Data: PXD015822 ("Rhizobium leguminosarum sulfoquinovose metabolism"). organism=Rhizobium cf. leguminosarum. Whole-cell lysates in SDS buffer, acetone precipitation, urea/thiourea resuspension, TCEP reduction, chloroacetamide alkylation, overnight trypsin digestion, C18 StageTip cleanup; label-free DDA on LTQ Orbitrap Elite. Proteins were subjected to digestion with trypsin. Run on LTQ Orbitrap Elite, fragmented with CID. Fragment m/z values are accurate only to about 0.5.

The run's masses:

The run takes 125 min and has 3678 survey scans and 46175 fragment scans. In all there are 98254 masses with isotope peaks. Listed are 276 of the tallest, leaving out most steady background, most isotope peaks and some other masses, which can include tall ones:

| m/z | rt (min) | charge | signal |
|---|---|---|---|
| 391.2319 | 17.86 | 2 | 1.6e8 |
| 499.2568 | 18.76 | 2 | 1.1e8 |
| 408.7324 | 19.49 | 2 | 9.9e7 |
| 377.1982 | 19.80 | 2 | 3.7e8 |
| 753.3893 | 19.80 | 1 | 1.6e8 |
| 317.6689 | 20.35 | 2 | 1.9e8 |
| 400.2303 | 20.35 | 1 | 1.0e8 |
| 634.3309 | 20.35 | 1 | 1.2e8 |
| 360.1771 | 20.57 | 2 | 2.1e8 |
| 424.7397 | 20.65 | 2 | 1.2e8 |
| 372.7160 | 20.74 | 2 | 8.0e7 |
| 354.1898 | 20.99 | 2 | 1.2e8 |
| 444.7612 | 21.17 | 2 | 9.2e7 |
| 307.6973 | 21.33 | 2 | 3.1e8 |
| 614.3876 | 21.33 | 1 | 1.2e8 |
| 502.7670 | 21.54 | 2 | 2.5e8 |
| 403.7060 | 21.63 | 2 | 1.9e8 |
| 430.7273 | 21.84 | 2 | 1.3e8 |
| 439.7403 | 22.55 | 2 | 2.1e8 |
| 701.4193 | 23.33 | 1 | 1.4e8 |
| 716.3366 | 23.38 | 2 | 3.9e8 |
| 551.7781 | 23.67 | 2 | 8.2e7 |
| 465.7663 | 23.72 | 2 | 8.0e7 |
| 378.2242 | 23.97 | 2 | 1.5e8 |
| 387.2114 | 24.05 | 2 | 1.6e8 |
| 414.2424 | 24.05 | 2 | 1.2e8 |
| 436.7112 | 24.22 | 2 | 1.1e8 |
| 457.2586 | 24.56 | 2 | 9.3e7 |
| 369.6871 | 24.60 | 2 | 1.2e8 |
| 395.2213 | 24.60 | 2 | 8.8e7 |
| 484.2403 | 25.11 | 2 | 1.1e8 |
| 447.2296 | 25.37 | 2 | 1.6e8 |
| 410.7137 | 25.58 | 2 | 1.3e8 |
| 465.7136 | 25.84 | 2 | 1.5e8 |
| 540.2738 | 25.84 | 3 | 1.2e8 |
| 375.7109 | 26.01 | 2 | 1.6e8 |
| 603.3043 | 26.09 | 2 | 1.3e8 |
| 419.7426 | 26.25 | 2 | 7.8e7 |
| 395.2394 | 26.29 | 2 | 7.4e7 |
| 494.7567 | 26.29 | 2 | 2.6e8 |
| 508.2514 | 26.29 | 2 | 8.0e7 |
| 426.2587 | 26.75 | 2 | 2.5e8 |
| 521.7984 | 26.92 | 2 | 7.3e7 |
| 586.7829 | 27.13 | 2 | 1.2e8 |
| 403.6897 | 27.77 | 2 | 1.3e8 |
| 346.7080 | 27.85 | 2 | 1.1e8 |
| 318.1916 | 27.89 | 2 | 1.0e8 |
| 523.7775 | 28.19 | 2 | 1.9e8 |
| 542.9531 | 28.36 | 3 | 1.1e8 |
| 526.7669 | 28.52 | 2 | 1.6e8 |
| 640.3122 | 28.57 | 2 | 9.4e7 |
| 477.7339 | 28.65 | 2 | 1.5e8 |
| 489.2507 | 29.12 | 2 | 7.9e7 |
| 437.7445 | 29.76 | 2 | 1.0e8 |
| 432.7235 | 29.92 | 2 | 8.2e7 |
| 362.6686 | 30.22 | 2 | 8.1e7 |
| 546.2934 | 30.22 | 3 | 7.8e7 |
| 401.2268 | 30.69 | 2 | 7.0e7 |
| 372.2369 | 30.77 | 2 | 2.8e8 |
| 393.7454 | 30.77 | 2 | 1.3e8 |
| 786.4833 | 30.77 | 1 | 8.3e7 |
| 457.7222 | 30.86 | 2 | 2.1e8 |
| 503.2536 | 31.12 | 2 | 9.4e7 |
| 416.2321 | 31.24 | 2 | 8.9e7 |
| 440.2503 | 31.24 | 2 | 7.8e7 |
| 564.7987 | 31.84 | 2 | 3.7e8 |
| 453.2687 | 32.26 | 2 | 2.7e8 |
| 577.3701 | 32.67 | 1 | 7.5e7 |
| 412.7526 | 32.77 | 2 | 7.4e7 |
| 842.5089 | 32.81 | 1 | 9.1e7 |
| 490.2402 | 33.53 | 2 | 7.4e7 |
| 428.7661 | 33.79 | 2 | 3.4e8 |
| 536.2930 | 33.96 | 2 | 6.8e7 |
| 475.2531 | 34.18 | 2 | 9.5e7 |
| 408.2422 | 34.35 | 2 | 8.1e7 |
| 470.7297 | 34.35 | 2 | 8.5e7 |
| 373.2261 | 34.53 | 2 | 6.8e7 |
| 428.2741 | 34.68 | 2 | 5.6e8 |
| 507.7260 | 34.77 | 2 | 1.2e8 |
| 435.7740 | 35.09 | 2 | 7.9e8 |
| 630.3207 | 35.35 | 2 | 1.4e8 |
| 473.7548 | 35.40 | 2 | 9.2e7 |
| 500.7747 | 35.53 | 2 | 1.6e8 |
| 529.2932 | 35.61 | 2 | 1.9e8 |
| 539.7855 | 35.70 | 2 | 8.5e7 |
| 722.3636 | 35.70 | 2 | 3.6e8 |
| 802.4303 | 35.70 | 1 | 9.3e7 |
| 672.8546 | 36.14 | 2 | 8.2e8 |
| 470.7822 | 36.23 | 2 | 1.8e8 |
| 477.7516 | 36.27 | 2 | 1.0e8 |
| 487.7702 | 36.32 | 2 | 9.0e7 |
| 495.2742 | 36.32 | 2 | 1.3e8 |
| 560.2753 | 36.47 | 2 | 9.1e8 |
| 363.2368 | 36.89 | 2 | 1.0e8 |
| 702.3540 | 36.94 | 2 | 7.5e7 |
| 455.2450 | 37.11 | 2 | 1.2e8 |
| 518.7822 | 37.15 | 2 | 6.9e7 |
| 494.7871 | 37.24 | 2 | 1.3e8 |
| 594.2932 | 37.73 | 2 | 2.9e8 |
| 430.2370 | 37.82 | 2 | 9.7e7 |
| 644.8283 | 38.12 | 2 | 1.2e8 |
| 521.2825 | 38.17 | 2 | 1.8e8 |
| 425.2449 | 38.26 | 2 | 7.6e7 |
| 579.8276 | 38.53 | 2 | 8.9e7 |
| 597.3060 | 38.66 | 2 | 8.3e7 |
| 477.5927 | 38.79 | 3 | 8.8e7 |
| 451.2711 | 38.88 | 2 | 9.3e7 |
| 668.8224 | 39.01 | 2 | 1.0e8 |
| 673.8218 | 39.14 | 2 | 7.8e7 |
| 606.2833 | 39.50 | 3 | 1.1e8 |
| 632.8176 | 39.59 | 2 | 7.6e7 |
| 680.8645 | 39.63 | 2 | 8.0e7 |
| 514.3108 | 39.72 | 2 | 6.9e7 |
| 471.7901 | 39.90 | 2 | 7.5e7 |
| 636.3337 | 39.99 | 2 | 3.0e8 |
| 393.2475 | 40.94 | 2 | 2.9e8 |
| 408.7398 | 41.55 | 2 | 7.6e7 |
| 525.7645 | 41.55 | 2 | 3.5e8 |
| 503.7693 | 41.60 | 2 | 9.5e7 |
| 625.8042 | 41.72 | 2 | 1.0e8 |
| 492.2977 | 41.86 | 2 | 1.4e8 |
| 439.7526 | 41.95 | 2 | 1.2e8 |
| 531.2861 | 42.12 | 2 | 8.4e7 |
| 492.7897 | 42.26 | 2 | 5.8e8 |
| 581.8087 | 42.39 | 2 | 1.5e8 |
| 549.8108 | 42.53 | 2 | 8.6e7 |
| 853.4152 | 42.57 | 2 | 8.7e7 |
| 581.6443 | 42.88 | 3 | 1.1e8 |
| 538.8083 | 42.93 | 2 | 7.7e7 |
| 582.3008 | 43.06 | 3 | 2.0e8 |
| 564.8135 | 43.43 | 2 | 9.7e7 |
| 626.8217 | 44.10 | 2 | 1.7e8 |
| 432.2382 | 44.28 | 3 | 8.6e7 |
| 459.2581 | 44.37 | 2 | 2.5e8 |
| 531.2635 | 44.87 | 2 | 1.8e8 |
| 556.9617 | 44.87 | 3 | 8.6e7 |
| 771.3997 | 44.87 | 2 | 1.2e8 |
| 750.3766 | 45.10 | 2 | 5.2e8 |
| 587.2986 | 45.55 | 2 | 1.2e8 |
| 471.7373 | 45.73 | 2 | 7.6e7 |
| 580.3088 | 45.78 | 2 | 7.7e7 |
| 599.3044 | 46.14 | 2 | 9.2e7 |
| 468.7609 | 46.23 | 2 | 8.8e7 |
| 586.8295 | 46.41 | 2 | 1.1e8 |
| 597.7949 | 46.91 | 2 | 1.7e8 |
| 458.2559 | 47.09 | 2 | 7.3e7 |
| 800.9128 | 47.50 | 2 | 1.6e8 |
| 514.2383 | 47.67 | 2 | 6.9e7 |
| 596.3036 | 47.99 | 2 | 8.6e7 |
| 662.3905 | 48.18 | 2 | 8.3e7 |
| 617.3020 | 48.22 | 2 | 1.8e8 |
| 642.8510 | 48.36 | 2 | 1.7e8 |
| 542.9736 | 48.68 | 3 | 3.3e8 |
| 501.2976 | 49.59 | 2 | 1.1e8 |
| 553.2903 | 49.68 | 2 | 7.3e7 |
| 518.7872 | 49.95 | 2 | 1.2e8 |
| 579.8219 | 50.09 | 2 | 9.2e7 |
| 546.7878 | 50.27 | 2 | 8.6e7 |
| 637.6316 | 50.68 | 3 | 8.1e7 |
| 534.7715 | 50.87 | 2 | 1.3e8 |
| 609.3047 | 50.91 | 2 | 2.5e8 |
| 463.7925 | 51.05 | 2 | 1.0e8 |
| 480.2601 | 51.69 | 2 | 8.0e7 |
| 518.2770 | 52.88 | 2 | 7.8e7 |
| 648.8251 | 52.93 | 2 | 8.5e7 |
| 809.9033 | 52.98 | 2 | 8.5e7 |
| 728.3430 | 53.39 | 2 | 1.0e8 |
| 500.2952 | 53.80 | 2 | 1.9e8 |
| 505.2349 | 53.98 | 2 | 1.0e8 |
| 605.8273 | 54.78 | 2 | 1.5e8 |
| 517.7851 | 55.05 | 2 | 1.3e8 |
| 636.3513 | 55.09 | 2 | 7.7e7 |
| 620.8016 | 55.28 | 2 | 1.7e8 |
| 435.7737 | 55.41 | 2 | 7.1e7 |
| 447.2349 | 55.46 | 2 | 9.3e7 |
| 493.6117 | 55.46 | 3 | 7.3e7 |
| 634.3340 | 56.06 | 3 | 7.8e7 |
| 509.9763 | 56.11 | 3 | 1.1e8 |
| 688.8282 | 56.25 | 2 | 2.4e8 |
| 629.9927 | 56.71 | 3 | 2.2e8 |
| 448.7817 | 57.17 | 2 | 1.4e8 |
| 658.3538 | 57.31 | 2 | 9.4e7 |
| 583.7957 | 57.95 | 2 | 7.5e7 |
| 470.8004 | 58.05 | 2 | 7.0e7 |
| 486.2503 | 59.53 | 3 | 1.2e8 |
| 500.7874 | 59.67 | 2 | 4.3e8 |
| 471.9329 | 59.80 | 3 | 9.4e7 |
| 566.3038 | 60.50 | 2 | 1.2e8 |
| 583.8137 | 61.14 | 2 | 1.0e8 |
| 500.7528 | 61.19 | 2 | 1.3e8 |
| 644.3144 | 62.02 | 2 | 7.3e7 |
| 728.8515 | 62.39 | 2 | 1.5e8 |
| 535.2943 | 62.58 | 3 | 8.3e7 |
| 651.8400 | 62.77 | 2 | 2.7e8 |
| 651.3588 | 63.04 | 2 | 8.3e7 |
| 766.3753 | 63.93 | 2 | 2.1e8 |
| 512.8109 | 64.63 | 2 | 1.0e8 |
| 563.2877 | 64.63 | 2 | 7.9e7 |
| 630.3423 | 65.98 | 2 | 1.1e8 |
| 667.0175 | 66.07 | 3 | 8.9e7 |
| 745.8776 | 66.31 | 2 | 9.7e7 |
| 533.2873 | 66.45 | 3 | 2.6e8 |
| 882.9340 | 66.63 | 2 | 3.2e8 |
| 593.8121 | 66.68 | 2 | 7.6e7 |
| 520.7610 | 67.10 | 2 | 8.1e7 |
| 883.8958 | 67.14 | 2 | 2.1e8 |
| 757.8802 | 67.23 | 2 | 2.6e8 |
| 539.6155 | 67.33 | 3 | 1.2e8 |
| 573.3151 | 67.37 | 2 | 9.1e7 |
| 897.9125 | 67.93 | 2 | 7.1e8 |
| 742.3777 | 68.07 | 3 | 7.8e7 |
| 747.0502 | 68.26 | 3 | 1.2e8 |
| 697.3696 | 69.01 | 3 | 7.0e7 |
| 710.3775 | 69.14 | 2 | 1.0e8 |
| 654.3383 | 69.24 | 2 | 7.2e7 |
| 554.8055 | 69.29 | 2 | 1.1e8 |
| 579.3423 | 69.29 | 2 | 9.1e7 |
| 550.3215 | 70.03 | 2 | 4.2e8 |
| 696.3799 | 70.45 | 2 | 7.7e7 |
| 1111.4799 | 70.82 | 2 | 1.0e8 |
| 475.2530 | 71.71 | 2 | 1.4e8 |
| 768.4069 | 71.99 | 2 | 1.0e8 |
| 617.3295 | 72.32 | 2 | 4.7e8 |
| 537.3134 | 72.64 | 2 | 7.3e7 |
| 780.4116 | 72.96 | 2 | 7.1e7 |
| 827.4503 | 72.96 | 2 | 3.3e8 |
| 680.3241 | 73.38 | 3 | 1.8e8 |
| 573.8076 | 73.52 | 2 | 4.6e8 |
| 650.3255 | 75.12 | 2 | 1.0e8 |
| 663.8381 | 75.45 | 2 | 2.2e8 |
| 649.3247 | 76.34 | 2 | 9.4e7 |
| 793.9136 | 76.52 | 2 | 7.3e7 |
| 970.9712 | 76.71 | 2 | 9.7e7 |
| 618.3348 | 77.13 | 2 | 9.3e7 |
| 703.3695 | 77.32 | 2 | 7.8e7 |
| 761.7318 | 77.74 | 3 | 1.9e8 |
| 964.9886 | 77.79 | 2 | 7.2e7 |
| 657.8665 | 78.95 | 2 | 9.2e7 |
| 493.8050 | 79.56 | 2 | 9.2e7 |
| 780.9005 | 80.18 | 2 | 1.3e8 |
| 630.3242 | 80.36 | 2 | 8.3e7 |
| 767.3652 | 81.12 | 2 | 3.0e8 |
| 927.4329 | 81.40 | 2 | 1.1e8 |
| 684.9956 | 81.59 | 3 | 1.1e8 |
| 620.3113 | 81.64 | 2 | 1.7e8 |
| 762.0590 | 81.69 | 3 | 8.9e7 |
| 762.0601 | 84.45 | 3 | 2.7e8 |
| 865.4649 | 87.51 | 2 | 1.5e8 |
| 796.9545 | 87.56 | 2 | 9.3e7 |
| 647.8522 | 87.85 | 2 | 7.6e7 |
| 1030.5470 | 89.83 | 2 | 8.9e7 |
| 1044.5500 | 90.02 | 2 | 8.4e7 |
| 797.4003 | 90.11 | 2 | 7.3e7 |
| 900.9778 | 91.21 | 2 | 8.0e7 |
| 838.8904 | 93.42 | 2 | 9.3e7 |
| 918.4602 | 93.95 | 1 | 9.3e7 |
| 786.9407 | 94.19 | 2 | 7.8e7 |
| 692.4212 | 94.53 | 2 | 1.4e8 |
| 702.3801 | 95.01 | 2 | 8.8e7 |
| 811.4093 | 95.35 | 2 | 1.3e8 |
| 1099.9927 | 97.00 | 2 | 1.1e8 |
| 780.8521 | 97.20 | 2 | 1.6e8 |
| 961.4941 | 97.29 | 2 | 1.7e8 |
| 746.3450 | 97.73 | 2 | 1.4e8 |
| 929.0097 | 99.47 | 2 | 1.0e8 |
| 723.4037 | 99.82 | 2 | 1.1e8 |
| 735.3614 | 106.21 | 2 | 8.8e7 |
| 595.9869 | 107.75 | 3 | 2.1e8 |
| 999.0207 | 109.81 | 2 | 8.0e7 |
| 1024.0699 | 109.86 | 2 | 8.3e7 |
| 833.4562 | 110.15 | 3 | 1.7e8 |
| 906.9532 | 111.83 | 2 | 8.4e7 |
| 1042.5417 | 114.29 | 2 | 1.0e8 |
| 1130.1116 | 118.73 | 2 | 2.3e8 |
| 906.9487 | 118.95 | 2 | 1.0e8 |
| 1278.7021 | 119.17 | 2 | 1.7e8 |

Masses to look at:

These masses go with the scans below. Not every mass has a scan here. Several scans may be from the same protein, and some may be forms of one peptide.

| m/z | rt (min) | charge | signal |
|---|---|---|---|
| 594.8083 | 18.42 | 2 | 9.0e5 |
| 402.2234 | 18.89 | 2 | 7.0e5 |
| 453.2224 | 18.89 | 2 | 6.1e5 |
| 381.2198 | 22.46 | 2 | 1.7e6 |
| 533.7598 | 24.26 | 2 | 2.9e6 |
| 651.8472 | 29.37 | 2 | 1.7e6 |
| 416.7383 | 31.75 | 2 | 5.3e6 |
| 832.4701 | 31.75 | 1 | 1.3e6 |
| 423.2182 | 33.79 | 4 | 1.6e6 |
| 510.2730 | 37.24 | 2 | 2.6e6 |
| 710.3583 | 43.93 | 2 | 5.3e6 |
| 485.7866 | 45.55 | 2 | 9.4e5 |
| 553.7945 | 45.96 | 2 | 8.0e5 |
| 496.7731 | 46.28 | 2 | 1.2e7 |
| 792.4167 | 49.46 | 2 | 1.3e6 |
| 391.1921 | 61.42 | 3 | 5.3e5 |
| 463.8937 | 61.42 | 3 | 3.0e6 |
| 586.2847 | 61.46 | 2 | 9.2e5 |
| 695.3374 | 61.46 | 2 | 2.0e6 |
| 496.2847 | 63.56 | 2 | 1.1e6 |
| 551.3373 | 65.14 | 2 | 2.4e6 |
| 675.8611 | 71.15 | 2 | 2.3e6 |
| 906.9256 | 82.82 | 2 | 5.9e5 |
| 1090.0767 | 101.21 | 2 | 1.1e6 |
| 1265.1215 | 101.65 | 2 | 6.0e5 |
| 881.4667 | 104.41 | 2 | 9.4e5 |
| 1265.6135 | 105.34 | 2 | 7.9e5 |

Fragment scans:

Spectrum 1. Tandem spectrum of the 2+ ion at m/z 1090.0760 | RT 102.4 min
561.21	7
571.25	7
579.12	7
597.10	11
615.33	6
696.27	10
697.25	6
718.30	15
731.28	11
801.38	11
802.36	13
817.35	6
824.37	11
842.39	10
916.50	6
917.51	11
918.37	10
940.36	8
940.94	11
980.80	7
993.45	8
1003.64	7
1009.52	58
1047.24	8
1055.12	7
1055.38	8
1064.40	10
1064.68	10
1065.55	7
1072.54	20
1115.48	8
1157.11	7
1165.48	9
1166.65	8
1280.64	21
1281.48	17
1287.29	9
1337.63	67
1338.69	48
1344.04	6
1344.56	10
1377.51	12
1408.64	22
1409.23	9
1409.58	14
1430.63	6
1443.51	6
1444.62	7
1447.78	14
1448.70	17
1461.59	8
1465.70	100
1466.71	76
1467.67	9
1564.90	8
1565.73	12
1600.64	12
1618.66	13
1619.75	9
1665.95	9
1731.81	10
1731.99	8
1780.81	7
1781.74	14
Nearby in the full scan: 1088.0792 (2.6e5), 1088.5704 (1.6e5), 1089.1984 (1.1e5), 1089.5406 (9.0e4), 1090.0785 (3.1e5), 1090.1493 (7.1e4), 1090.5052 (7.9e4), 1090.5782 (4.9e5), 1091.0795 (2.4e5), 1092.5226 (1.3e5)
Best match: not identified

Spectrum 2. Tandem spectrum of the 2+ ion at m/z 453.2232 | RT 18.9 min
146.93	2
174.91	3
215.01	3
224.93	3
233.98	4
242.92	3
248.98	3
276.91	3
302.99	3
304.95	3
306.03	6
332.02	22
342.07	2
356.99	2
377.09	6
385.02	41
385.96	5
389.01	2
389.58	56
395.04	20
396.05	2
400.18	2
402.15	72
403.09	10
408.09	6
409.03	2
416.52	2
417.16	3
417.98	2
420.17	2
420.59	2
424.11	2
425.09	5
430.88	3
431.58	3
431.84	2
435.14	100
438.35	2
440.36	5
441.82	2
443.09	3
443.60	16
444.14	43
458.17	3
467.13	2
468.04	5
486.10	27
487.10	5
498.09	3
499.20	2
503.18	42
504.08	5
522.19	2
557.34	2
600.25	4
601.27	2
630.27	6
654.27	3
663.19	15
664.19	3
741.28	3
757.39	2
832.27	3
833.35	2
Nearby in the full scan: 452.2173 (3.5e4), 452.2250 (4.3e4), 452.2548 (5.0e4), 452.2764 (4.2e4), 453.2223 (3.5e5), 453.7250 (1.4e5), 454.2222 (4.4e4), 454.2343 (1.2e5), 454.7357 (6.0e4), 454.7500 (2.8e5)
Best match: ELC[+57.0215]TPASK
P(correct): 0.99
From: Type IV secretory pathway protein AcvB (A4U53_22030, A0A179BRS5, Rhizobium leguminosarum)
Ions assigned:
y1	146.93
a2	215.01
y2	233.98
y6^2	332.02
b3-H2O	385.02
b3-H2O isotope	385.96
y4	402.15
b3	403.09
precursor-H2O^2	444.14
b4-H2O	486.10
b4-H2O isotope	487.10
y5	503.18
b6-H2O	654.27
y6	663.19
y6 isotope	664.19
b7-H2O	741.28

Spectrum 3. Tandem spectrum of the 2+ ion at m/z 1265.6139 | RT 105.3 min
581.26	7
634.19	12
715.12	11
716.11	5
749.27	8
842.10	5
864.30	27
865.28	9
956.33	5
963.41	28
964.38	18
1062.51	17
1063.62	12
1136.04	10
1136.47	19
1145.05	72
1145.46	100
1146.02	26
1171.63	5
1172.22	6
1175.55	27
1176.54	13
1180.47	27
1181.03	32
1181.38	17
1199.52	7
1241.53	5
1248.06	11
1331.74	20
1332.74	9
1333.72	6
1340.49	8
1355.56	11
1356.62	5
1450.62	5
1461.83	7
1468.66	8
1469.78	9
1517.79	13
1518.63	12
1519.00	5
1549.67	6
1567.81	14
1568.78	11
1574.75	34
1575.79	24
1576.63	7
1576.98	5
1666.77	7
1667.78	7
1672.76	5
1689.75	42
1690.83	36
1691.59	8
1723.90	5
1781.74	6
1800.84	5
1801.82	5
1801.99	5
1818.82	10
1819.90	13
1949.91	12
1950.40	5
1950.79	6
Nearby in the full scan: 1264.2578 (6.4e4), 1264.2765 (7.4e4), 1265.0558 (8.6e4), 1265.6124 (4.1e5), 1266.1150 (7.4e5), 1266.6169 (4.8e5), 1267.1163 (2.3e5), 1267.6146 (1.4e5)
Best match: GIAPELMEN[+0.9840]GGEGVLVVDDLTDTGK
P(correct): 0.95
From: Xanthine-guanine phosphoribosyltransferase (gpt, A0A7Y2W506, Rhizobium laguerreae)
Ions assigned:
b6	581.26
y6	634.19
y7	749.27
y8	864.30
y8 isotope	865.28
b9	956.33
y9	963.41
y9 isotope	964.38
y10	1062.51
y10 isotope	1063.62
y22-H2O^2	1136.04
y22^2	1145.46
y11	1175.55
y11 isotope	1176.54
y23^2	1181.03
b12	1199.52
y13	1331.74
y13 isotope	1332.74
b14	1355.56
b14 isotope	1356.62
b15-H2O	1450.62
b15	1468.66
b15 isotope	1469.78
y15	1517.79
y15 isotope	1518.63
b16-H2O	1549.67
b16	1567.81
b16 isotope	1568.78
y16	1574.75
y16 isotope	1575.79
b17	1666.77
b17 isotope	1667.78
y17-NH3	1672.76
y17	1689.75
y17 isotope	1690.83
b18	1781.74
y18-H2O	1800.84
y18	1818.82
y18 isotope	1819.90
y19	1949.91

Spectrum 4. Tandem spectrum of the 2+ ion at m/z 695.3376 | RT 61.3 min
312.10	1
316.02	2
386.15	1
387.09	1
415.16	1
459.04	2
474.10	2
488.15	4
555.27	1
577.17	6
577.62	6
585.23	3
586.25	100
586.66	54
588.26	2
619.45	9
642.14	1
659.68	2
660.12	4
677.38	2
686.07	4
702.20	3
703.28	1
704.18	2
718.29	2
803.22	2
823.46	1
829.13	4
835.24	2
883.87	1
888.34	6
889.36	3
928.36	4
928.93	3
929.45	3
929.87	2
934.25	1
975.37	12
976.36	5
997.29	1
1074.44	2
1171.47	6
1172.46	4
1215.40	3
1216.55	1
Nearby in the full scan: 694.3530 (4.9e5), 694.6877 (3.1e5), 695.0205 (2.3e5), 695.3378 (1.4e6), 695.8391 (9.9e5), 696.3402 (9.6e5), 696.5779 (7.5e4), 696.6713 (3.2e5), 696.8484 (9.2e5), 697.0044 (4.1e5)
Best match: AFPVSWDQFHR
P(correct): 0.99
From: Xanthine-guanine phosphoribosyltransferase (gpt, A0A7Y2W506, Rhizobium laguerreae)
Ions assigned:
y2	312.10
b4	415.16
y3	459.04
y7^2	488.15
y9-H2O^2	577.17
y9^2	586.25
y10^2	659.68
y5	702.20
y5 isotope	703.28
b7	803.22
y6	888.34
y6 isotope	889.36
y7	975.37
y7 isotope	976.36
y8	1074.44
y9	1171.47
y9 isotope	1172.46
b10	1215.40
b10 isotope	1216.55

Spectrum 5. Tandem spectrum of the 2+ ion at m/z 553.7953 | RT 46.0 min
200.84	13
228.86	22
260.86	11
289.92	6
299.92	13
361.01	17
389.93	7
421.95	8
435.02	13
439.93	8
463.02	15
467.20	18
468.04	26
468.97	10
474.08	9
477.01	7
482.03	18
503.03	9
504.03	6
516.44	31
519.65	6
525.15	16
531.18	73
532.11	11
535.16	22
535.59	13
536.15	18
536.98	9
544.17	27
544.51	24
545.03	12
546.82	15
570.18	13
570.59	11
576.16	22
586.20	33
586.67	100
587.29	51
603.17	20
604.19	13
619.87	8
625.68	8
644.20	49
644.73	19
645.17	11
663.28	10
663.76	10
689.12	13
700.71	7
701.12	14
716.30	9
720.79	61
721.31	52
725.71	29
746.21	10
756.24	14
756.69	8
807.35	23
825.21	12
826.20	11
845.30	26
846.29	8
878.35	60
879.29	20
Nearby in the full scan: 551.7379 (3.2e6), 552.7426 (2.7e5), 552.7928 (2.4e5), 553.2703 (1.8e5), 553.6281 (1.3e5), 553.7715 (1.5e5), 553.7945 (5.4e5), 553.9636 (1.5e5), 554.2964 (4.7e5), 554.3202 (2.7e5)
Best match: VEAYIGIADR
P(correct): 0.99
From: Phosphoribosylanthranilate isomerase (A4A59_023135, A0ACD5F3X5, Rhizobium leguminosarum)
Ions assigned:
b2	228.86
y2	289.92
b3	299.92
y3	361.01
a4	435.02
y8^2	439.93
b4	463.02
y4	474.08
y5	531.18
y5 isotope	532.11
b5	576.16
y6	644.20
b7	746.21
y7	807.35
y8	878.35
y8 isotope	879.29

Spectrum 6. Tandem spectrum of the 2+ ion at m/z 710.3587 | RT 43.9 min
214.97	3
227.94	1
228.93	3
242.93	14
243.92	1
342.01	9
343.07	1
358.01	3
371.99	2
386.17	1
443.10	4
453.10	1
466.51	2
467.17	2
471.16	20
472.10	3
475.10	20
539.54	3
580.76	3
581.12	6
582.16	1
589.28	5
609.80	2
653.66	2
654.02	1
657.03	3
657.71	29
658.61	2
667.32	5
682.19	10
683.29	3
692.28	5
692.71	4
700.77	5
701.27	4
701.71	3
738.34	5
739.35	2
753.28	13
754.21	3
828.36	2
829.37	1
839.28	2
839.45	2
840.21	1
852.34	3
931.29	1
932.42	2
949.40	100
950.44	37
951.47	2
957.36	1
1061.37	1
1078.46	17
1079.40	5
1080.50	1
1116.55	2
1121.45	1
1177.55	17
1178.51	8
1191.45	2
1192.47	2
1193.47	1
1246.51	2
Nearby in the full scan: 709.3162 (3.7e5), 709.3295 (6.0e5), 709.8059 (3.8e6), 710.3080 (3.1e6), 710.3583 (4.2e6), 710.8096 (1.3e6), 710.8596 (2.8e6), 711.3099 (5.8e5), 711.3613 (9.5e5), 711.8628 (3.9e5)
Best match: IEVEPVATNYER
P(correct): 0.99
From: Oxidoreductase (A4U53_24460, A0A179BQK3, Rhizobium leguminosarum)
Ions assigned:
a2	214.97
b2	242.93
b3	342.01
a4	443.10
y3	467.17
b4	471.16
b4 isotope	472.10
y8^2	475.10
y4	581.12
y4 isotope	582.16
y10^2	589.28
b6	667.32
y5	682.19
y5 isotope	683.29
precursor-H2O^2	701.27
b7	738.34
b7 isotope	739.35
y6	753.28
y6 isotope	754.21
y7	852.34
y8	949.40
y8 isotope	950.44
y9	1078.46
y9 isotope	1079.40
y10	1177.55
y10 isotope	1178.51

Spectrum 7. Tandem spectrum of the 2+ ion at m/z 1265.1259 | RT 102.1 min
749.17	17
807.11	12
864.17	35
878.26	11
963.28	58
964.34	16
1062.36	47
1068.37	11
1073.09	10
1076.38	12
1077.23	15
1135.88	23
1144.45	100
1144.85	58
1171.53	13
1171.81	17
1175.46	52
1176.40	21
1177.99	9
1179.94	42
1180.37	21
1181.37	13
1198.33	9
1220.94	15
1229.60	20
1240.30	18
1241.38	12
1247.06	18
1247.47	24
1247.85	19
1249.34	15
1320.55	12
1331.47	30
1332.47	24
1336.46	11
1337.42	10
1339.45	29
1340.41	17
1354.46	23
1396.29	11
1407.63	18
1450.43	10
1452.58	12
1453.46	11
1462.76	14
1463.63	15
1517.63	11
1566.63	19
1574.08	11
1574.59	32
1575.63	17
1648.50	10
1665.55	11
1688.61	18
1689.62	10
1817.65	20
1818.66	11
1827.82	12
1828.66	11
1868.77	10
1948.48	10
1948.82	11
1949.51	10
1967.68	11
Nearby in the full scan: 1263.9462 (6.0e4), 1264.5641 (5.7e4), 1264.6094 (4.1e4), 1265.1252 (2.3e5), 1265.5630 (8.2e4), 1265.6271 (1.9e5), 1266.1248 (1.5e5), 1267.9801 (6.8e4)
Relative to scan 3, this peptide measures about 0.98 Da lighter. The peaks in common include scan 3's y7, y8, y9, y10, y11, y13, y15 and y16.
Best match: GIAPELMENGGEGVLVVDDLTDTGK
P(correct): 0.99
From: Xanthine-guanine phosphoribosyltransferase (gpt, A0A7Y2W506, Rhizobium laguerreae)
Ions assigned:
y7	749.17
y8	864.17
y9	963.28
y9 isotope	964.34
y10	1062.36
y22^2	1144.45
y11	1175.46
y11 isotope	1176.40
y23^2	1179.94
b12-H2O	1180.37
b12	1198.33
y13	1331.47
y13 isotope	1332.47
b14-H2O	1336.46
b14	1354.46
b15-NH3	1450.43
y15	1517.63
b16	1566.63
y16	1574.59
y16 isotope	1575.63
b17	1665.55
y17	1688.61
y17 isotope	1689.62
y18	1817.65
y18 isotope	1818.66
y19	1948.82

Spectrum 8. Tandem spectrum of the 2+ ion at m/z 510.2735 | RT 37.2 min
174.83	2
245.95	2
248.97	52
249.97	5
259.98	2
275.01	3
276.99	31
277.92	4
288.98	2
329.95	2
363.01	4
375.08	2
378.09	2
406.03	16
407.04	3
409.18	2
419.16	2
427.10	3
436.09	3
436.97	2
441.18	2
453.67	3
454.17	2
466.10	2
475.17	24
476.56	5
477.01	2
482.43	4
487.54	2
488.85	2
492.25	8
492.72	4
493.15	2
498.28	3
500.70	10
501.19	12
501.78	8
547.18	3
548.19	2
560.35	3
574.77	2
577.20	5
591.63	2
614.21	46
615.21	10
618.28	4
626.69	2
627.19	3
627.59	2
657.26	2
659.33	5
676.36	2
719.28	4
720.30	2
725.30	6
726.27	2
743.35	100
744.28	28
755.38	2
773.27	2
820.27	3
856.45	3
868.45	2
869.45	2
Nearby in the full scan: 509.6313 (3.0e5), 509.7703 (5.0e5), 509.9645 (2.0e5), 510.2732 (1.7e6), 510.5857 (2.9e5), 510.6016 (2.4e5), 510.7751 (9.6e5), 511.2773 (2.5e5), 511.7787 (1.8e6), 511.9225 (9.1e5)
Best match: YIEPDLAAK
P(correct): 0.65
Close rivals: something else [0.35]
From: Phosphoribosylanthranilate isomerase (A4A59_023135, A0ACD5F3X5, Rhizobium leguminosarum), if the peptide is right
Ions assigned:
a2	248.97
b2	276.99
b3	406.03
b3 isotope	407.04
a4	475.17
precursor-H2O^2	501.19
y6	614.21
y6 isotope	615.21
b5	618.28
y7-H2O	725.30
y7	743.35
y7 isotope	744.28
y8	856.45

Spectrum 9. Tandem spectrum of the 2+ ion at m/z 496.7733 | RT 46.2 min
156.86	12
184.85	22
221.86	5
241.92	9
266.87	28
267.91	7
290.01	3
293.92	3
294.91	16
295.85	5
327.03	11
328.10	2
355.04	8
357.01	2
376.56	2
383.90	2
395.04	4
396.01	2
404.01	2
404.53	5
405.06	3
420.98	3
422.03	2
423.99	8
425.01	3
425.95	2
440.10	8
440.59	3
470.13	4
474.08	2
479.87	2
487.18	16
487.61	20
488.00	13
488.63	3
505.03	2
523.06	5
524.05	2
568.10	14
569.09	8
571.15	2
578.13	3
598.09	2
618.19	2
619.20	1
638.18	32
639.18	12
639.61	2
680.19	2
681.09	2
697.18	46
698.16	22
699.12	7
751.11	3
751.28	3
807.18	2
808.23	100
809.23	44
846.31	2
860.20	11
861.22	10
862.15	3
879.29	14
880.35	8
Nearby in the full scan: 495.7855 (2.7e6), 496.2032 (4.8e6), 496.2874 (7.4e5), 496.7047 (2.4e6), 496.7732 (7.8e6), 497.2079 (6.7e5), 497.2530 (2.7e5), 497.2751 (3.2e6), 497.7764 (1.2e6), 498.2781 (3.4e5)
Best match: LAGLDQTFK
P(correct): 0.99
From: Xanthine-guanine phosphoribosyltransferase (gpt, A0A7Y2W506, Rhizobium laguerreae)
Ions assigned:
a2	156.86
b2	184.85
b3	241.92
y2	293.92
a4	327.03
b4	355.04
y3	395.04
y7^2	404.53
y8^2	440.10
b5	470.13
precursor-H2O^2	487.61
y4	523.06
y4 isotope	524.05
y5	638.18
y5 isotope	639.18
y6	751.28
y7	808.23
y7 isotope	809.23
b8	846.31
y8	879.29
y8 isotope	880.35

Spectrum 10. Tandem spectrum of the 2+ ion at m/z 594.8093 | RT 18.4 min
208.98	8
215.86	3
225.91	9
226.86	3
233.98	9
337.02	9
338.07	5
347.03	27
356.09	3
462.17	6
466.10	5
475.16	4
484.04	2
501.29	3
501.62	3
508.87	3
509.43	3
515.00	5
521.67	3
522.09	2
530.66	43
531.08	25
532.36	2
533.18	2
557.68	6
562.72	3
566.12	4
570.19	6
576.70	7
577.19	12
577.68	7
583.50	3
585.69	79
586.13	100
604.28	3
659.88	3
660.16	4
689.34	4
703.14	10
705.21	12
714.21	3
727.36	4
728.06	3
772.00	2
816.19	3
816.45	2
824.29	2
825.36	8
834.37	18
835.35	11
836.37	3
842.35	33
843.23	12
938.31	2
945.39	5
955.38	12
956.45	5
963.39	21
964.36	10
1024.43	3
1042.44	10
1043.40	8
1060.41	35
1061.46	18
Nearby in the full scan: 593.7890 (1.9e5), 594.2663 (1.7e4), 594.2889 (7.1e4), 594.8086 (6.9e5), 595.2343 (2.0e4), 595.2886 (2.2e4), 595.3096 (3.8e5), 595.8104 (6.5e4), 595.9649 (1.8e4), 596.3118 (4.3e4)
Best match: KPEETAADLSK
P(correct): 0.99
From: Type IV secretory pathway protein AcvB (A4U53_22030, A0A179BRS5, Rhizobium leguminosarum)
Ions assigned:
b2-NH3	208.98
y2	233.98
b3-H2O	337.02
y3	347.03
y4	462.17
b4-H2O	466.10
b4	484.04
y10^2	530.66
y5	533.18
precursor-H2O^2	586.13
y6	604.28
y7	705.21
b7	727.36
b8-H2O	824.29
b8-NH3	825.36
y8	834.37
y8 isotope	835.35
b8	842.35
b8 isotope	843.23
b9-NH3	938.31
y9-H2O	945.39
b9	955.38
b9 isotope	956.45
y9	963.39
y9 isotope	964.36
b10-H2O	1024.43
b10	1042.44
y10	1060.41
y10 isotope	1061.46

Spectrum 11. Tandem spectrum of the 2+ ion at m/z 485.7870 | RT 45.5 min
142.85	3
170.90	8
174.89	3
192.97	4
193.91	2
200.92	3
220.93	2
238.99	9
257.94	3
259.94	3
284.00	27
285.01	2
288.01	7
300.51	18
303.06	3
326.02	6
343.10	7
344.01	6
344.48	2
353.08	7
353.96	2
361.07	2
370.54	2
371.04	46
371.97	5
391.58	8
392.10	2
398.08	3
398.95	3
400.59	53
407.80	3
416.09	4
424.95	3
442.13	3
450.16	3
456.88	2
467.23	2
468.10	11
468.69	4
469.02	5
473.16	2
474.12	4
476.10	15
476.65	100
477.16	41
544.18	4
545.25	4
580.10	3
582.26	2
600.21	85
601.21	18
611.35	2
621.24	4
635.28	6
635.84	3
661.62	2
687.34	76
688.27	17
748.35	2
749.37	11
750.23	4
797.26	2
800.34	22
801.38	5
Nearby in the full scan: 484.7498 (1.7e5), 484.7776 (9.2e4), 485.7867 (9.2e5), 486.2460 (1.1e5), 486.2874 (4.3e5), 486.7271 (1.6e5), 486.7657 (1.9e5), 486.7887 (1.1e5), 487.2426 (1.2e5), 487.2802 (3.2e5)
Best match: GLLSPTNIR
P(correct): 0.90
From: Peptide ABC transporter permease (A4A59_23230, A0A154IFY2, Rhizobium leguminosarum)
Ions assigned:
b2	170.90
y1	174.89
b3	284.00
y2	288.01
y5^2	300.51
a4	343.10
b4-H2O	353.08
b4-H2O isotope	353.96
b4	371.04
b4 isotope	371.97
y7-H2O^2	391.58
y7^2	400.59
b5-H2O	450.16
b5	468.10
precursor-H2O^2	476.65
y5-H2O	582.26
y5	600.21
y5 isotope	601.21
y6	687.34
y6 isotope	688.27
y7	800.34
y7 isotope	801.38

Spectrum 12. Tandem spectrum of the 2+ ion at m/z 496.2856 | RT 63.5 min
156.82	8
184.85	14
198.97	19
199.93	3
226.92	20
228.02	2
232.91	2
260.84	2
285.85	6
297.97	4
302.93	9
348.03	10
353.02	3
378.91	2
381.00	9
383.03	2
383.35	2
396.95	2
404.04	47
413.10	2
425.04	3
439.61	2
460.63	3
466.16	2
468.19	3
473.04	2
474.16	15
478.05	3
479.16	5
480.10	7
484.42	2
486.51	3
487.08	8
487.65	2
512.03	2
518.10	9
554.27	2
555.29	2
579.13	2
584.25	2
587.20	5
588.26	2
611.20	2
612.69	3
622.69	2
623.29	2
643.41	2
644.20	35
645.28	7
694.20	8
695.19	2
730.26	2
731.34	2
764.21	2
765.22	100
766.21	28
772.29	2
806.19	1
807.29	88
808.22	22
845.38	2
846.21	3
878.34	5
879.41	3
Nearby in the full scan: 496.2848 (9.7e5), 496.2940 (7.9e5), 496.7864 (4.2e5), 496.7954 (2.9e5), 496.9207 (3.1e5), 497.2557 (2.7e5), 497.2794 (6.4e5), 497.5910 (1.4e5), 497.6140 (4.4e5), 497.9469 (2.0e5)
Best match: ALYGLPVMK
P(correct): 0.85
Close rivals: something else [0.15]
From: Phosphoribosylanthranilate isomerase (A4A59_023135, A0ACD5F3X5, Rhizobium leguminosarum)
Ions assigned:
b2	184.85
b3	348.03
y7^2	404.04
y8^2	460.63
y4	474.16
b5	518.10
y6	644.20
y6 isotope	645.28
y7	807.29
y7 isotope	808.22
b8	845.38

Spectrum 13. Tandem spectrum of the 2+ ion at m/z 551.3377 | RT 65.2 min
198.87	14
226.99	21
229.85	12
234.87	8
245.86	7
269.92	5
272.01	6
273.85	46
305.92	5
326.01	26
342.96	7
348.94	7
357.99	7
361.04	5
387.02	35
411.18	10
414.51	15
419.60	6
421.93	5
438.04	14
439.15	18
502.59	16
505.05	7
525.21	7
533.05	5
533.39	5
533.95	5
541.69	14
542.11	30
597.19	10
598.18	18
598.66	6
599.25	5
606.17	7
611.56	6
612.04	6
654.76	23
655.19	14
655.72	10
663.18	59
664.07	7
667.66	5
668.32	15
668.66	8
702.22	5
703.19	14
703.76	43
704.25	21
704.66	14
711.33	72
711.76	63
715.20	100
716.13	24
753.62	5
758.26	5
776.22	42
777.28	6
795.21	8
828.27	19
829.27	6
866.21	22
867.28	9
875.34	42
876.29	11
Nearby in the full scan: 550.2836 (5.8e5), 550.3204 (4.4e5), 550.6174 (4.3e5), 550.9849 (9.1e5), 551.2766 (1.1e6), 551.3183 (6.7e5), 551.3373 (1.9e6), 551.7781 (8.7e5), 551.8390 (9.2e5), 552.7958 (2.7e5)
Best match: LLVLGTGVMAK
P(correct): 0.99
From: Oxidoreductase (A4U53_24460, A0A179BQK3, Rhizobium leguminosarum)
Ions assigned:
b2	226.99
b3	326.01
y3	348.94
a4	411.18
y9^2	438.04
b4	439.15
y5	505.05
precursor-H2O^2	542.11
b6	597.19
y6	606.17
y7	663.18
y7 isotope	664.07
y8-H2O	758.26
y8	776.22
y8 isotope	777.28
y9	875.34
y9 isotope	876.29

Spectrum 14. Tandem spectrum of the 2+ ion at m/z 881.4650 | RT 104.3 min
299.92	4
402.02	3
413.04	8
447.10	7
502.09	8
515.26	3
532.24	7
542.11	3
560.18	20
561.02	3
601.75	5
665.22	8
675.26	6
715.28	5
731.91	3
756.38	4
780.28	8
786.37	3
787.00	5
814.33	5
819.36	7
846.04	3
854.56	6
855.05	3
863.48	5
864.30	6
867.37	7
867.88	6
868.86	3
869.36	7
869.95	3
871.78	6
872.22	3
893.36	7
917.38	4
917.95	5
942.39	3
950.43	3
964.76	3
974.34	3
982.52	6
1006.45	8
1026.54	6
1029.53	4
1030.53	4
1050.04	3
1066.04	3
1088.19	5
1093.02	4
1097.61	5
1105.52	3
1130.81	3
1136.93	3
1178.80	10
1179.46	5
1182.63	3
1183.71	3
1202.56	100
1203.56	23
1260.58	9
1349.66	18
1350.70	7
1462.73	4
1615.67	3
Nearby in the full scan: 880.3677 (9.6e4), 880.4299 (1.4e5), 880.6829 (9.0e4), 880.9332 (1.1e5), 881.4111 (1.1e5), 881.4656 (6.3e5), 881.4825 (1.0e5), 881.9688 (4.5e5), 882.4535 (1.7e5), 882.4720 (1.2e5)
Best match: GEILFPVLIDYPEEK
P(correct): 0.99
From: Peptide ABC transporter permease (A4A59_23230, A0A154IFY2, Rhizobium leguminosarum)
Ions assigned:
b4	413.04
y7^2	447.10
y4	502.09
a5	532.24
b5	560.18
b5 isotope	561.02
y10^2	601.75
y5	665.22
y11^2	675.26
y12^2	731.91
b7	756.38
y6	780.28
b8	869.36
y7	893.36
b9	982.52
y8	1006.45
b10	1097.61
y9	1105.52
y10	1202.56
y10 isotope	1203.56
b11	1260.58
y11	1349.66
y11 isotope	1350.70
y12	1462.73
b14	1615.67

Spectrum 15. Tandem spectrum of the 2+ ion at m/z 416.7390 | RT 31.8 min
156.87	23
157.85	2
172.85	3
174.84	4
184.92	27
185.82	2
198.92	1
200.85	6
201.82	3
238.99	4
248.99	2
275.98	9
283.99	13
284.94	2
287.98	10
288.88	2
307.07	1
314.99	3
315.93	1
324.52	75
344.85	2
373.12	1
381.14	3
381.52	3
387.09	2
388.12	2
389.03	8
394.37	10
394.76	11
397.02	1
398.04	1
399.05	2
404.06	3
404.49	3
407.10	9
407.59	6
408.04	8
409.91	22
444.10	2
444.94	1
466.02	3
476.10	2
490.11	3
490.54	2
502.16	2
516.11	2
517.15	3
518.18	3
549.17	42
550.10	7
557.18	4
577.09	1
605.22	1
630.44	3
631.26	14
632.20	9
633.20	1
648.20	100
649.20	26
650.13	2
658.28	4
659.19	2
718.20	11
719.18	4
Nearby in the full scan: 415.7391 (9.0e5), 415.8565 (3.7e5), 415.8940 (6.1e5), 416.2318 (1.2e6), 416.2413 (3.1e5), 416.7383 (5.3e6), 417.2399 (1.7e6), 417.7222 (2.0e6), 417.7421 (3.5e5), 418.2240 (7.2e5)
Best match: AIVC[+57.0215]ITR
P(correct): 0.99
From: Xanthine-guanine phosphoribosyltransferase (gpt, A0A7Y2W506, Rhizobium laguerreae)
Ions assigned:
y1-H2O or a2	156.87
y1	174.84
b2	184.92
y2	275.98
b3	283.99
y5^2	324.52
y6^2	381.14
y3	389.03
precursor-H2O^2	407.59
b4	444.10
y4	549.17
y4 isotope	550.10
b5	557.18
y5-NH3	631.26
y5	648.20
y5 isotope	649.20
b6	658.28
b6 isotope	659.19

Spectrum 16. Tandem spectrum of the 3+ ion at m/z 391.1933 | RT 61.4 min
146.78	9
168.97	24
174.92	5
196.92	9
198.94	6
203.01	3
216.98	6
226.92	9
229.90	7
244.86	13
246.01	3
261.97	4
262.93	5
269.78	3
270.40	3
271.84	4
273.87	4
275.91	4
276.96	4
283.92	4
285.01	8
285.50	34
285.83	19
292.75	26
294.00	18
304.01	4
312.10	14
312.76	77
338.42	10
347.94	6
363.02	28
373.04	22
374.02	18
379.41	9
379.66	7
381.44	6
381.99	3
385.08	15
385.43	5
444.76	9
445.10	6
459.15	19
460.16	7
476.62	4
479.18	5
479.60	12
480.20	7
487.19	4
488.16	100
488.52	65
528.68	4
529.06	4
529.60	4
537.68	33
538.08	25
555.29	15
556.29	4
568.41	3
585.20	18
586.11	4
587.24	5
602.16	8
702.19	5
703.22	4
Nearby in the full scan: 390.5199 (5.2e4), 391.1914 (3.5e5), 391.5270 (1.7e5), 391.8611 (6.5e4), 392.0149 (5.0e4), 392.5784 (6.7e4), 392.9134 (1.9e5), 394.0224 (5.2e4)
Relative to scan 4, the neutral mass is about 218.10 Da lighter. Recurring here: that scan's y2, y3, y5 and y7^2. Moved by the same mass: that scan's b7 to 585.20 (b5 here).
Best match: PVSWDQFHR
P(correct): 0.99
From: Xanthine-guanine phosphoribosyltransferase (gpt, A0A7Y2W506, Rhizobium laguerreae)
Ions assigned:
a2	168.97
y1	174.92
y2	312.10
y6^2	444.76
y3	459.15
y3 isotope	460.16
y7^2	488.16
y8^2	537.68
b5	585.20
b5 isotope	586.11
y4	587.24
y5	702.19

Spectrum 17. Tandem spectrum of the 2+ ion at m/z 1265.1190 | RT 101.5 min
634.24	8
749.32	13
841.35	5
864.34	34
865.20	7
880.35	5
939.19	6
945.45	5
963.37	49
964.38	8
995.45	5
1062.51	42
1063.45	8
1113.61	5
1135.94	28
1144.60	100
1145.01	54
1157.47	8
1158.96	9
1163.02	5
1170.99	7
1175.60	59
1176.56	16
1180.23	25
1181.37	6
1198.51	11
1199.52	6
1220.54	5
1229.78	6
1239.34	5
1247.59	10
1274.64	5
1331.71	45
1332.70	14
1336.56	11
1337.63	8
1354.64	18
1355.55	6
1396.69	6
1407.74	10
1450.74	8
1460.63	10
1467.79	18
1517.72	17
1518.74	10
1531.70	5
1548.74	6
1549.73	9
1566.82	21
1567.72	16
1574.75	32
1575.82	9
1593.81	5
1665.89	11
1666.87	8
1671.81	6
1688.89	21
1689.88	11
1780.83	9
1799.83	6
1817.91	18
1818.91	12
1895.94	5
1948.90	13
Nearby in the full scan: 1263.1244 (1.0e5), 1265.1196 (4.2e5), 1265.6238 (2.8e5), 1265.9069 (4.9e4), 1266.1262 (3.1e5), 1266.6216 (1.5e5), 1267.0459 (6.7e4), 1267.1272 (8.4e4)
Same precursor as scan 7. The peaks in common include that scan's y13, y15, y16, y17, y18, y19, y22^2 and y23^2.
Best match: GIAPELMENGGEGVLVVDDLTDTGK
P(correct): 0.99
From: Xanthine-guanine phosphoribosyltransferase (gpt, A0A7Y2W506, Rhizobium laguerreae)
Ions assigned:
y6	634.24
y7	749.32
b8	841.35
y8	864.34
y8 isotope	865.20
y9-H2O	945.45
y9	963.37
y9 isotope	964.38
b10-NH3	995.45
y10	1062.51
y10 isotope	1063.45
y22^2	1144.60
y11	1175.60
y11 isotope	1176.56
y23^2	1180.23
b12	1198.51
b12 isotope	1199.52
y12	1274.64
y13	1331.71
y13 isotope	1332.70
b14-H2O	1336.56
b14	1354.64
b14 isotope	1355.55
b15-NH3	1450.74
y14	1460.63
b15	1467.79
y15	1517.72
y15 isotope	1518.74
b16-H2O	1548.74
b16-NH3	1549.73
b16	1566.82
b16 isotope	1567.72
y16	1574.75
y16 isotope	1575.82
b17	1665.89
b17 isotope	1666.87
y17-NH3	1671.81
y17	1688.89
y17 isotope	1689.88
b18	1780.83
y18-H2O	1799.83
y18	1817.91
y18 isotope	1818.91
b19	1895.94
y19	1948.90

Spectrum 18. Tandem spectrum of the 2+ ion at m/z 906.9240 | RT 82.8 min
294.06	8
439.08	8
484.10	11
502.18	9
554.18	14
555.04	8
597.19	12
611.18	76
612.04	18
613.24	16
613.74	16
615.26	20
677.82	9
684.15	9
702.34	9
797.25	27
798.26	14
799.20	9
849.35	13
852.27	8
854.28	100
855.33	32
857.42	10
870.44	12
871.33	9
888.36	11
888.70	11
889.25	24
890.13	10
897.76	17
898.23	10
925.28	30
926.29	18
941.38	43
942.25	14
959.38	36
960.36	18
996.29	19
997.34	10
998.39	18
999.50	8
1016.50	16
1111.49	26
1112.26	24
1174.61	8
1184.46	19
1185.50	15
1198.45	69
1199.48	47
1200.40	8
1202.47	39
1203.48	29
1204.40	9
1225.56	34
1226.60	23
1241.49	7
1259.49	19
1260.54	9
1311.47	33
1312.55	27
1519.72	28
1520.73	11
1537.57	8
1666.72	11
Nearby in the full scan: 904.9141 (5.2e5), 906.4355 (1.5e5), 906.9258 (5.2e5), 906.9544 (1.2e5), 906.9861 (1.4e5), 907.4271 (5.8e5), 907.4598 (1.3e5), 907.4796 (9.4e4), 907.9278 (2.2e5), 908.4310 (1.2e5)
Best match: GTVMLISDAAGWGDYEK
P(correct): 0.99
From: Type IV secretory pathway protein AcvB (A4U53_22030, A0A179BRS5, Rhizobium leguminosarum)
Ions assigned:
y3	439.08
b5-H2O	484.10
b5	502.18
y4	554.18
b6-H2O	597.19
y5	611.18
y5 isotope	612.04
b6	615.26
b7	702.34
y6	797.25
y6 isotope	798.26
y7	854.28
y7 isotope	855.33
b9-H2O	870.44
b9	888.36
precursor-H2O^2	897.76
y8	925.28
y8 isotope	926.29
b10-H2O	941.38
b10-H2O isotope	942.25
b10	959.38
b10 isotope	960.36
y9	996.29
y9 isotope	997.34
b11-H2O	998.39
b11-H2O isotope	999.50
b11	1016.50
y10	1111.49
a12	1174.61
b12-H2O	1184.46
b12-H2O isotope	1185.50
y11	1198.45
y11 isotope	1199.48
b12	1202.47
b12 isotope	1203.48
b13-H2O	1241.49
b13	1259.49
b13 isotope	1260.54
y12	1311.47
y12 isotope	1312.55
b15	1537.57
b16	1666.72

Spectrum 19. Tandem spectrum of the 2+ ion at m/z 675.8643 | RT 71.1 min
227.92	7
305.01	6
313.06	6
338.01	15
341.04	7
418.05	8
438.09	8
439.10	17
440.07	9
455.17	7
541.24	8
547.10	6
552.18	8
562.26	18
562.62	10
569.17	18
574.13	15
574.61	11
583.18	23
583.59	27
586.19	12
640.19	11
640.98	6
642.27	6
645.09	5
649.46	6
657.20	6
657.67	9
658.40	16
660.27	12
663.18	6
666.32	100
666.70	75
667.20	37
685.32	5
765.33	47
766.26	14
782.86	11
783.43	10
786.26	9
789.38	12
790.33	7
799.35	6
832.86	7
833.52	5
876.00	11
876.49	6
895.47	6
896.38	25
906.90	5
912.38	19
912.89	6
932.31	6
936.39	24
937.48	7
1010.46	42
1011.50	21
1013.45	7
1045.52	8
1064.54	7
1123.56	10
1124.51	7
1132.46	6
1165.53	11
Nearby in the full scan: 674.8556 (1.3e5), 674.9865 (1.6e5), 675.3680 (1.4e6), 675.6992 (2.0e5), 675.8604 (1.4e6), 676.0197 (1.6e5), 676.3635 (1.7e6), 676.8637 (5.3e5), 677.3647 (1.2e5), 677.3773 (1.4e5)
Best match: AGVINMVNLTYR
P(correct): 0.99
From: Oxidoreductase (A4U53_24460, A0A179BQK3, Rhizobium leguminosarum)
Ions assigned:
b3	227.92
a4	313.06
y2	338.01
b4	341.04
b5-NH3	438.09
y3	439.10
b5	455.17
y4	552.18
y9^2	562.26
b6-NH3	569.17
b6	586.19
y11^2	640.19
a7	657.20
y5	666.32
precursor-H2O^2	666.70
b7	685.32
y6	765.33
y6 isotope	766.26
b8	799.35
b9-NH3	895.47
y7	896.38
b9	912.38
y8	1010.46
y8 isotope	1011.50
b10	1013.45
y9	1123.56
y9 isotope	1124.51

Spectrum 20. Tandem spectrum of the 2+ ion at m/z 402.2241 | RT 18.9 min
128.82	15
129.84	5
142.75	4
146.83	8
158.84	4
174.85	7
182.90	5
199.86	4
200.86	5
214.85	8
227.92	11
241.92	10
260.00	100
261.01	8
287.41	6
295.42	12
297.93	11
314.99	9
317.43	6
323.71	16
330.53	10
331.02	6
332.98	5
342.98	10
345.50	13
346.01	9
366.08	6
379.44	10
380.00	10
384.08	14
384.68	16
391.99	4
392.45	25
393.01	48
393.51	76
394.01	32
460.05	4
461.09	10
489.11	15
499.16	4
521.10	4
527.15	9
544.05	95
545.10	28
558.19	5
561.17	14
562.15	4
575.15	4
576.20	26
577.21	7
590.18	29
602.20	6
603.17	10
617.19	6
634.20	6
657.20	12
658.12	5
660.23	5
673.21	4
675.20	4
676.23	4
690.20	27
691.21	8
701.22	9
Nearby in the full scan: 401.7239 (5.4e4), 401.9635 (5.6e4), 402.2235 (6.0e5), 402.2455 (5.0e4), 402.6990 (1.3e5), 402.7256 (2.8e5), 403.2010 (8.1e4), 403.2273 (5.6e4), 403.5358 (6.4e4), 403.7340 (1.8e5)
Best match: no confident match

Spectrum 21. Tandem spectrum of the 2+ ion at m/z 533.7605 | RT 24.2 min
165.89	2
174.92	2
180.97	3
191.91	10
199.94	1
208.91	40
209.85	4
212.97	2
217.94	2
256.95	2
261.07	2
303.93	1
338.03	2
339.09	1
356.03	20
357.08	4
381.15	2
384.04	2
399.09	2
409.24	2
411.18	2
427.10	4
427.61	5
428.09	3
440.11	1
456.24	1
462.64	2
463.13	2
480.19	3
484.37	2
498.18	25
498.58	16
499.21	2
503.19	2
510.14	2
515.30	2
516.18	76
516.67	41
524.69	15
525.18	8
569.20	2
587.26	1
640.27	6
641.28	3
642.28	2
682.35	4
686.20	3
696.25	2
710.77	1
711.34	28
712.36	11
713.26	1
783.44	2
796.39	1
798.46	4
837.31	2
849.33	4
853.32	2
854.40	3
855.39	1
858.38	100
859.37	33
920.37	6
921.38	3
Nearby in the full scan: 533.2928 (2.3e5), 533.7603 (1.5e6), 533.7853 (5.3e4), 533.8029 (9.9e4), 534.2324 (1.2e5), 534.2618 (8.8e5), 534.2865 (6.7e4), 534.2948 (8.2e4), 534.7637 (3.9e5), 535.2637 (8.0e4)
Best match: AHFAC[+57.0215]VYAK
P(correct): 0.99
From: Xanthine-guanine phosphoribosyltransferase (gpt, A0A7Y2W506, Rhizobium laguerreae)
Ions assigned:
b2	208.91
b3 or y6^2	356.03
b4	427.10
y4	480.19
y8^2	498.18
precursor-H2O^2	524.69
b5-H2O	569.20
y5	640.27
y5 isotope	641.28
b6	686.20
y6	711.34
y6 isotope	712.36
b7	849.33
y7	858.38
y7 isotope	859.37
b8	920.37
b8 isotope	921.38

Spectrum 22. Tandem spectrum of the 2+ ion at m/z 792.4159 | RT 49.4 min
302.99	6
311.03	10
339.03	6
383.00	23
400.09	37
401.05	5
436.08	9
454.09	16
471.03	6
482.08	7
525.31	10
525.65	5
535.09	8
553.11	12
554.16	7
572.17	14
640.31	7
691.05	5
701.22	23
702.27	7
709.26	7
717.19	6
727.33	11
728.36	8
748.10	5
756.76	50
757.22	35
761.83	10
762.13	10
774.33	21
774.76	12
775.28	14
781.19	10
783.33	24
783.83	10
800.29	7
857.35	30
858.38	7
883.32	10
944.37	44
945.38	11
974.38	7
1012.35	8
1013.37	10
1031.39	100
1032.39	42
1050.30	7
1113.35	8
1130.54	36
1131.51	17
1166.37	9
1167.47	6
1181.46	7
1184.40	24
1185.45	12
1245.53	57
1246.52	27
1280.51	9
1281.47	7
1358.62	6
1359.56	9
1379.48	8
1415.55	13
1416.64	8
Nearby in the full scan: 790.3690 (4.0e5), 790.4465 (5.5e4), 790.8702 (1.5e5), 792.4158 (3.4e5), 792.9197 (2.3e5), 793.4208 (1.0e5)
Best match: APGIDVSSGVETAPGVK
P(correct): 0.99
From: Phosphoribosylanthranilate isomerase (A4A59_023135, A0ACD5F3X5, Rhizobium leguminosarum)
Ions assigned:
y3	302.99
a4	311.03
b4	339.03
y4-NH3	383.00
y4	400.09
y4 isotope	401.05
b5-H2O	436.08
b5	454.09
y5	471.03
b6-H2O	535.09
b6	553.11
y6	572.17
b7	640.31
y7	701.22
y7 isotope	702.27
b8-H2O	709.26
b8	727.33
y16^2	756.76
y8	800.29
y9	857.35
y9 isotope	858.38
b10	883.32
y10	944.37
y10 isotope	945.38
b11	1012.35
y11-H2O	1013.37
y11	1031.39
y11 isotope	1032.39
y12	1130.54
y12 isotope	1131.51
b13-H2O	1166.37
b13-H2O isotope	1167.47
b13	1184.40
b13 isotope	1185.45
y13	1245.53
y13 isotope	1246.52
b14	1281.47
y14	1358.62
y15	1415.55
y15 isotope	1416.64

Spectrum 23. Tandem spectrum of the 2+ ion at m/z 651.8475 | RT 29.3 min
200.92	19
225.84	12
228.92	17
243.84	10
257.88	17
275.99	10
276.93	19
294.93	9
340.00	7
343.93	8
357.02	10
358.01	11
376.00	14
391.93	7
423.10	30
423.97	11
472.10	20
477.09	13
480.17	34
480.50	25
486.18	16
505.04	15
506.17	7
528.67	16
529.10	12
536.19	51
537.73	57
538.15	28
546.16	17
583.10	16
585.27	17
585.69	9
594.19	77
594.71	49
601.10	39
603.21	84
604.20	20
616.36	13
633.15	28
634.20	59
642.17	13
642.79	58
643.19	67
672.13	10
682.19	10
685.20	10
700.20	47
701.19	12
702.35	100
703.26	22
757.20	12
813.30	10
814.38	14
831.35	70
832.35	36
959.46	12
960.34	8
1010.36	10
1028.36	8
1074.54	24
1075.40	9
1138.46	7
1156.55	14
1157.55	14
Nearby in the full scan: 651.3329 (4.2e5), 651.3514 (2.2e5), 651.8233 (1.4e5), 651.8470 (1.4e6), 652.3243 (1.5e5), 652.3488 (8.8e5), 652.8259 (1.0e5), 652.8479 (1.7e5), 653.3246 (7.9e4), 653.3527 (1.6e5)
Best match: DIDKEVGGTLQK
P(correct): 0.99
From: Type IV secretory pathway protein AcvB (A4U53_22030, A0A179BRS5, Rhizobium leguminosarum)
Ions assigned:
a2	200.92
b2	228.92
b3	343.93
b4	472.10
y9^2	480.17
y10^2	537.73
y5	546.16
b5-H2O	583.10
y6-H2O or y11-H2O^2	585.27
y11^2	594.19
b5	601.10
y6	603.21
y6 isotope	604.20
precursor-H2O^2	643.19
b6-H2O	682.19
b6	700.20
b6 isotope	701.19
y7	702.35
y7 isotope	703.26
b7	757.20
y8-H2O	813.30
b8 or y8-NH3	814.38
y8	831.35
y8 isotope	832.35
y9	959.46
y9 isotope	960.34
b10-H2O	1010.36
b10	1028.36
y10	1074.54
y10 isotope	1075.40
b11-H2O	1138.46
b11	1156.55

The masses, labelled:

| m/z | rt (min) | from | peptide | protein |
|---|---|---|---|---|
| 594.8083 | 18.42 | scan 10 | KPEETAADLSK | Type IV secretory pathway protein AcvB (A0A179BRS5) |
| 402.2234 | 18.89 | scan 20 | unknown | - |
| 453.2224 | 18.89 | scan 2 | ELC[+57.0215]TPASK | Type IV secretory pathway protein AcvB (A0A179BRS5) |
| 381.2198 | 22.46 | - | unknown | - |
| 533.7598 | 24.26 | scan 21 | AHFAC[+57.0215]VYAK | gpt |
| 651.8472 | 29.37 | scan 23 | DIDKEVGGTLQK | Type IV secretory pathway protein AcvB (A0A179BRS5) |
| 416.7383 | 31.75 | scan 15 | AIVC[+57.0215]ITR | gpt |
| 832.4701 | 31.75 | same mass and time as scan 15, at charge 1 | AIVC[+57.0215]ITR | gpt |
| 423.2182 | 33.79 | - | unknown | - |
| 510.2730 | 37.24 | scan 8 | YIEPDLAAK (uncertain) | Phosphoribosylanthranilate isomerase (A0ACD5F3X5), if the peptide is right |
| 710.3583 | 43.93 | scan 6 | IEVEPVATNYER | Oxidoreductase (A0A179BQK3) |
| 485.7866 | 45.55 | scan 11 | GLLSPTNIR | Peptide ABC transporter permease (A0A154IFY2) |
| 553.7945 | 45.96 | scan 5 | VEAYIGIADR | Phosphoribosylanthranilate isomerase (A0ACD5F3X5) |
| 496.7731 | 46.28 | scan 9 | LAGLDQTFK | gpt |
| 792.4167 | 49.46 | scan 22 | APGIDVSSGVETAPGVK | Phosphoribosylanthranilate isomerase (A0ACD5F3X5) |
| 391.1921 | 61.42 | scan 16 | PVSWDQFHR | gpt |
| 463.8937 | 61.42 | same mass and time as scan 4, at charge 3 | AFPVSWDQFHR | gpt |
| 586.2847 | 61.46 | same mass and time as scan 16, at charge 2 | PVSWDQFHR | gpt |
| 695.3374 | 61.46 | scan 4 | AFPVSWDQFHR | gpt |
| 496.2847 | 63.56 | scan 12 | ALYGLPVMK | Phosphoribosylanthranilate isomerase (A0ACD5F3X5) |
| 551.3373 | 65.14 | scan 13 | LLVLGTGVMAK | Oxidoreductase (A0A179BQK3) |
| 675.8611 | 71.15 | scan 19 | AGVINMVNLTYR | Oxidoreductase (A0A179BQK3) |
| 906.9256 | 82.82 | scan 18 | GTVMLISDAAGWGDYEK | Type IV secretory pathway protein AcvB (A0A179BRS5) |
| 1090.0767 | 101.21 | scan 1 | unknown | - |
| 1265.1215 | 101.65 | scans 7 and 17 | GIAPELMENGGEGVLVVDDLTDTGK | gpt |
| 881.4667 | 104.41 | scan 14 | GEILFPVLIDYPEEK | Peptide ABC transporter permease (A0A154IFY2) |
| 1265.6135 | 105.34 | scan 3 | GIAPELMEN[+0.9840]GGEGVLVVDDLTDTGK | gpt |

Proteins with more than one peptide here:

- Scans 2, 10, 18 and 23: 4 peptides of Type IV secretory pathway protein AcvB (A4U53_22030, A0A179BRS5, Rhizobium leguminosarum). These scans cover residues 49-65, 168-175, 280-291 and 310-320 of its 460 residues.
- Scans 3, 4, 7, 9, 15, 16, 17 and 21: 6 peptides of Xanthine-guanine phosphoribosyltransferase (gpt, A0A7Y2W506, Rhizobium laguerreae). These scans cover residues 7-17, 26-41, 81-105 and 117-125 of its 164 residues.
- Scans 5, 12 and 22: 3 peptides of Phosphoribosylanthranilate isomerase (A4A59_023135, A0ACD5F3X5, Rhizobium leguminosarum). These scans cover residues 97-105, 118-127 and 182-198 of its 222 residues. Scan 8 may belong here too.
- Scans 6, 13 and 19: 3 peptides of Oxidoreductase (A4U53_24460, A0A179BQK3, Rhizobium leguminosarum). These scans cover residues 3-13, 112-123 and 296-307 of its 347 residues.
- Scans 11 and 14: 2 peptides of Peptide ABC transporter permease (A4A59_23230, A0A154IFY2, Rhizobium leguminosarum). These scans cover residues 19-27 and 70-84 of its 382 residues.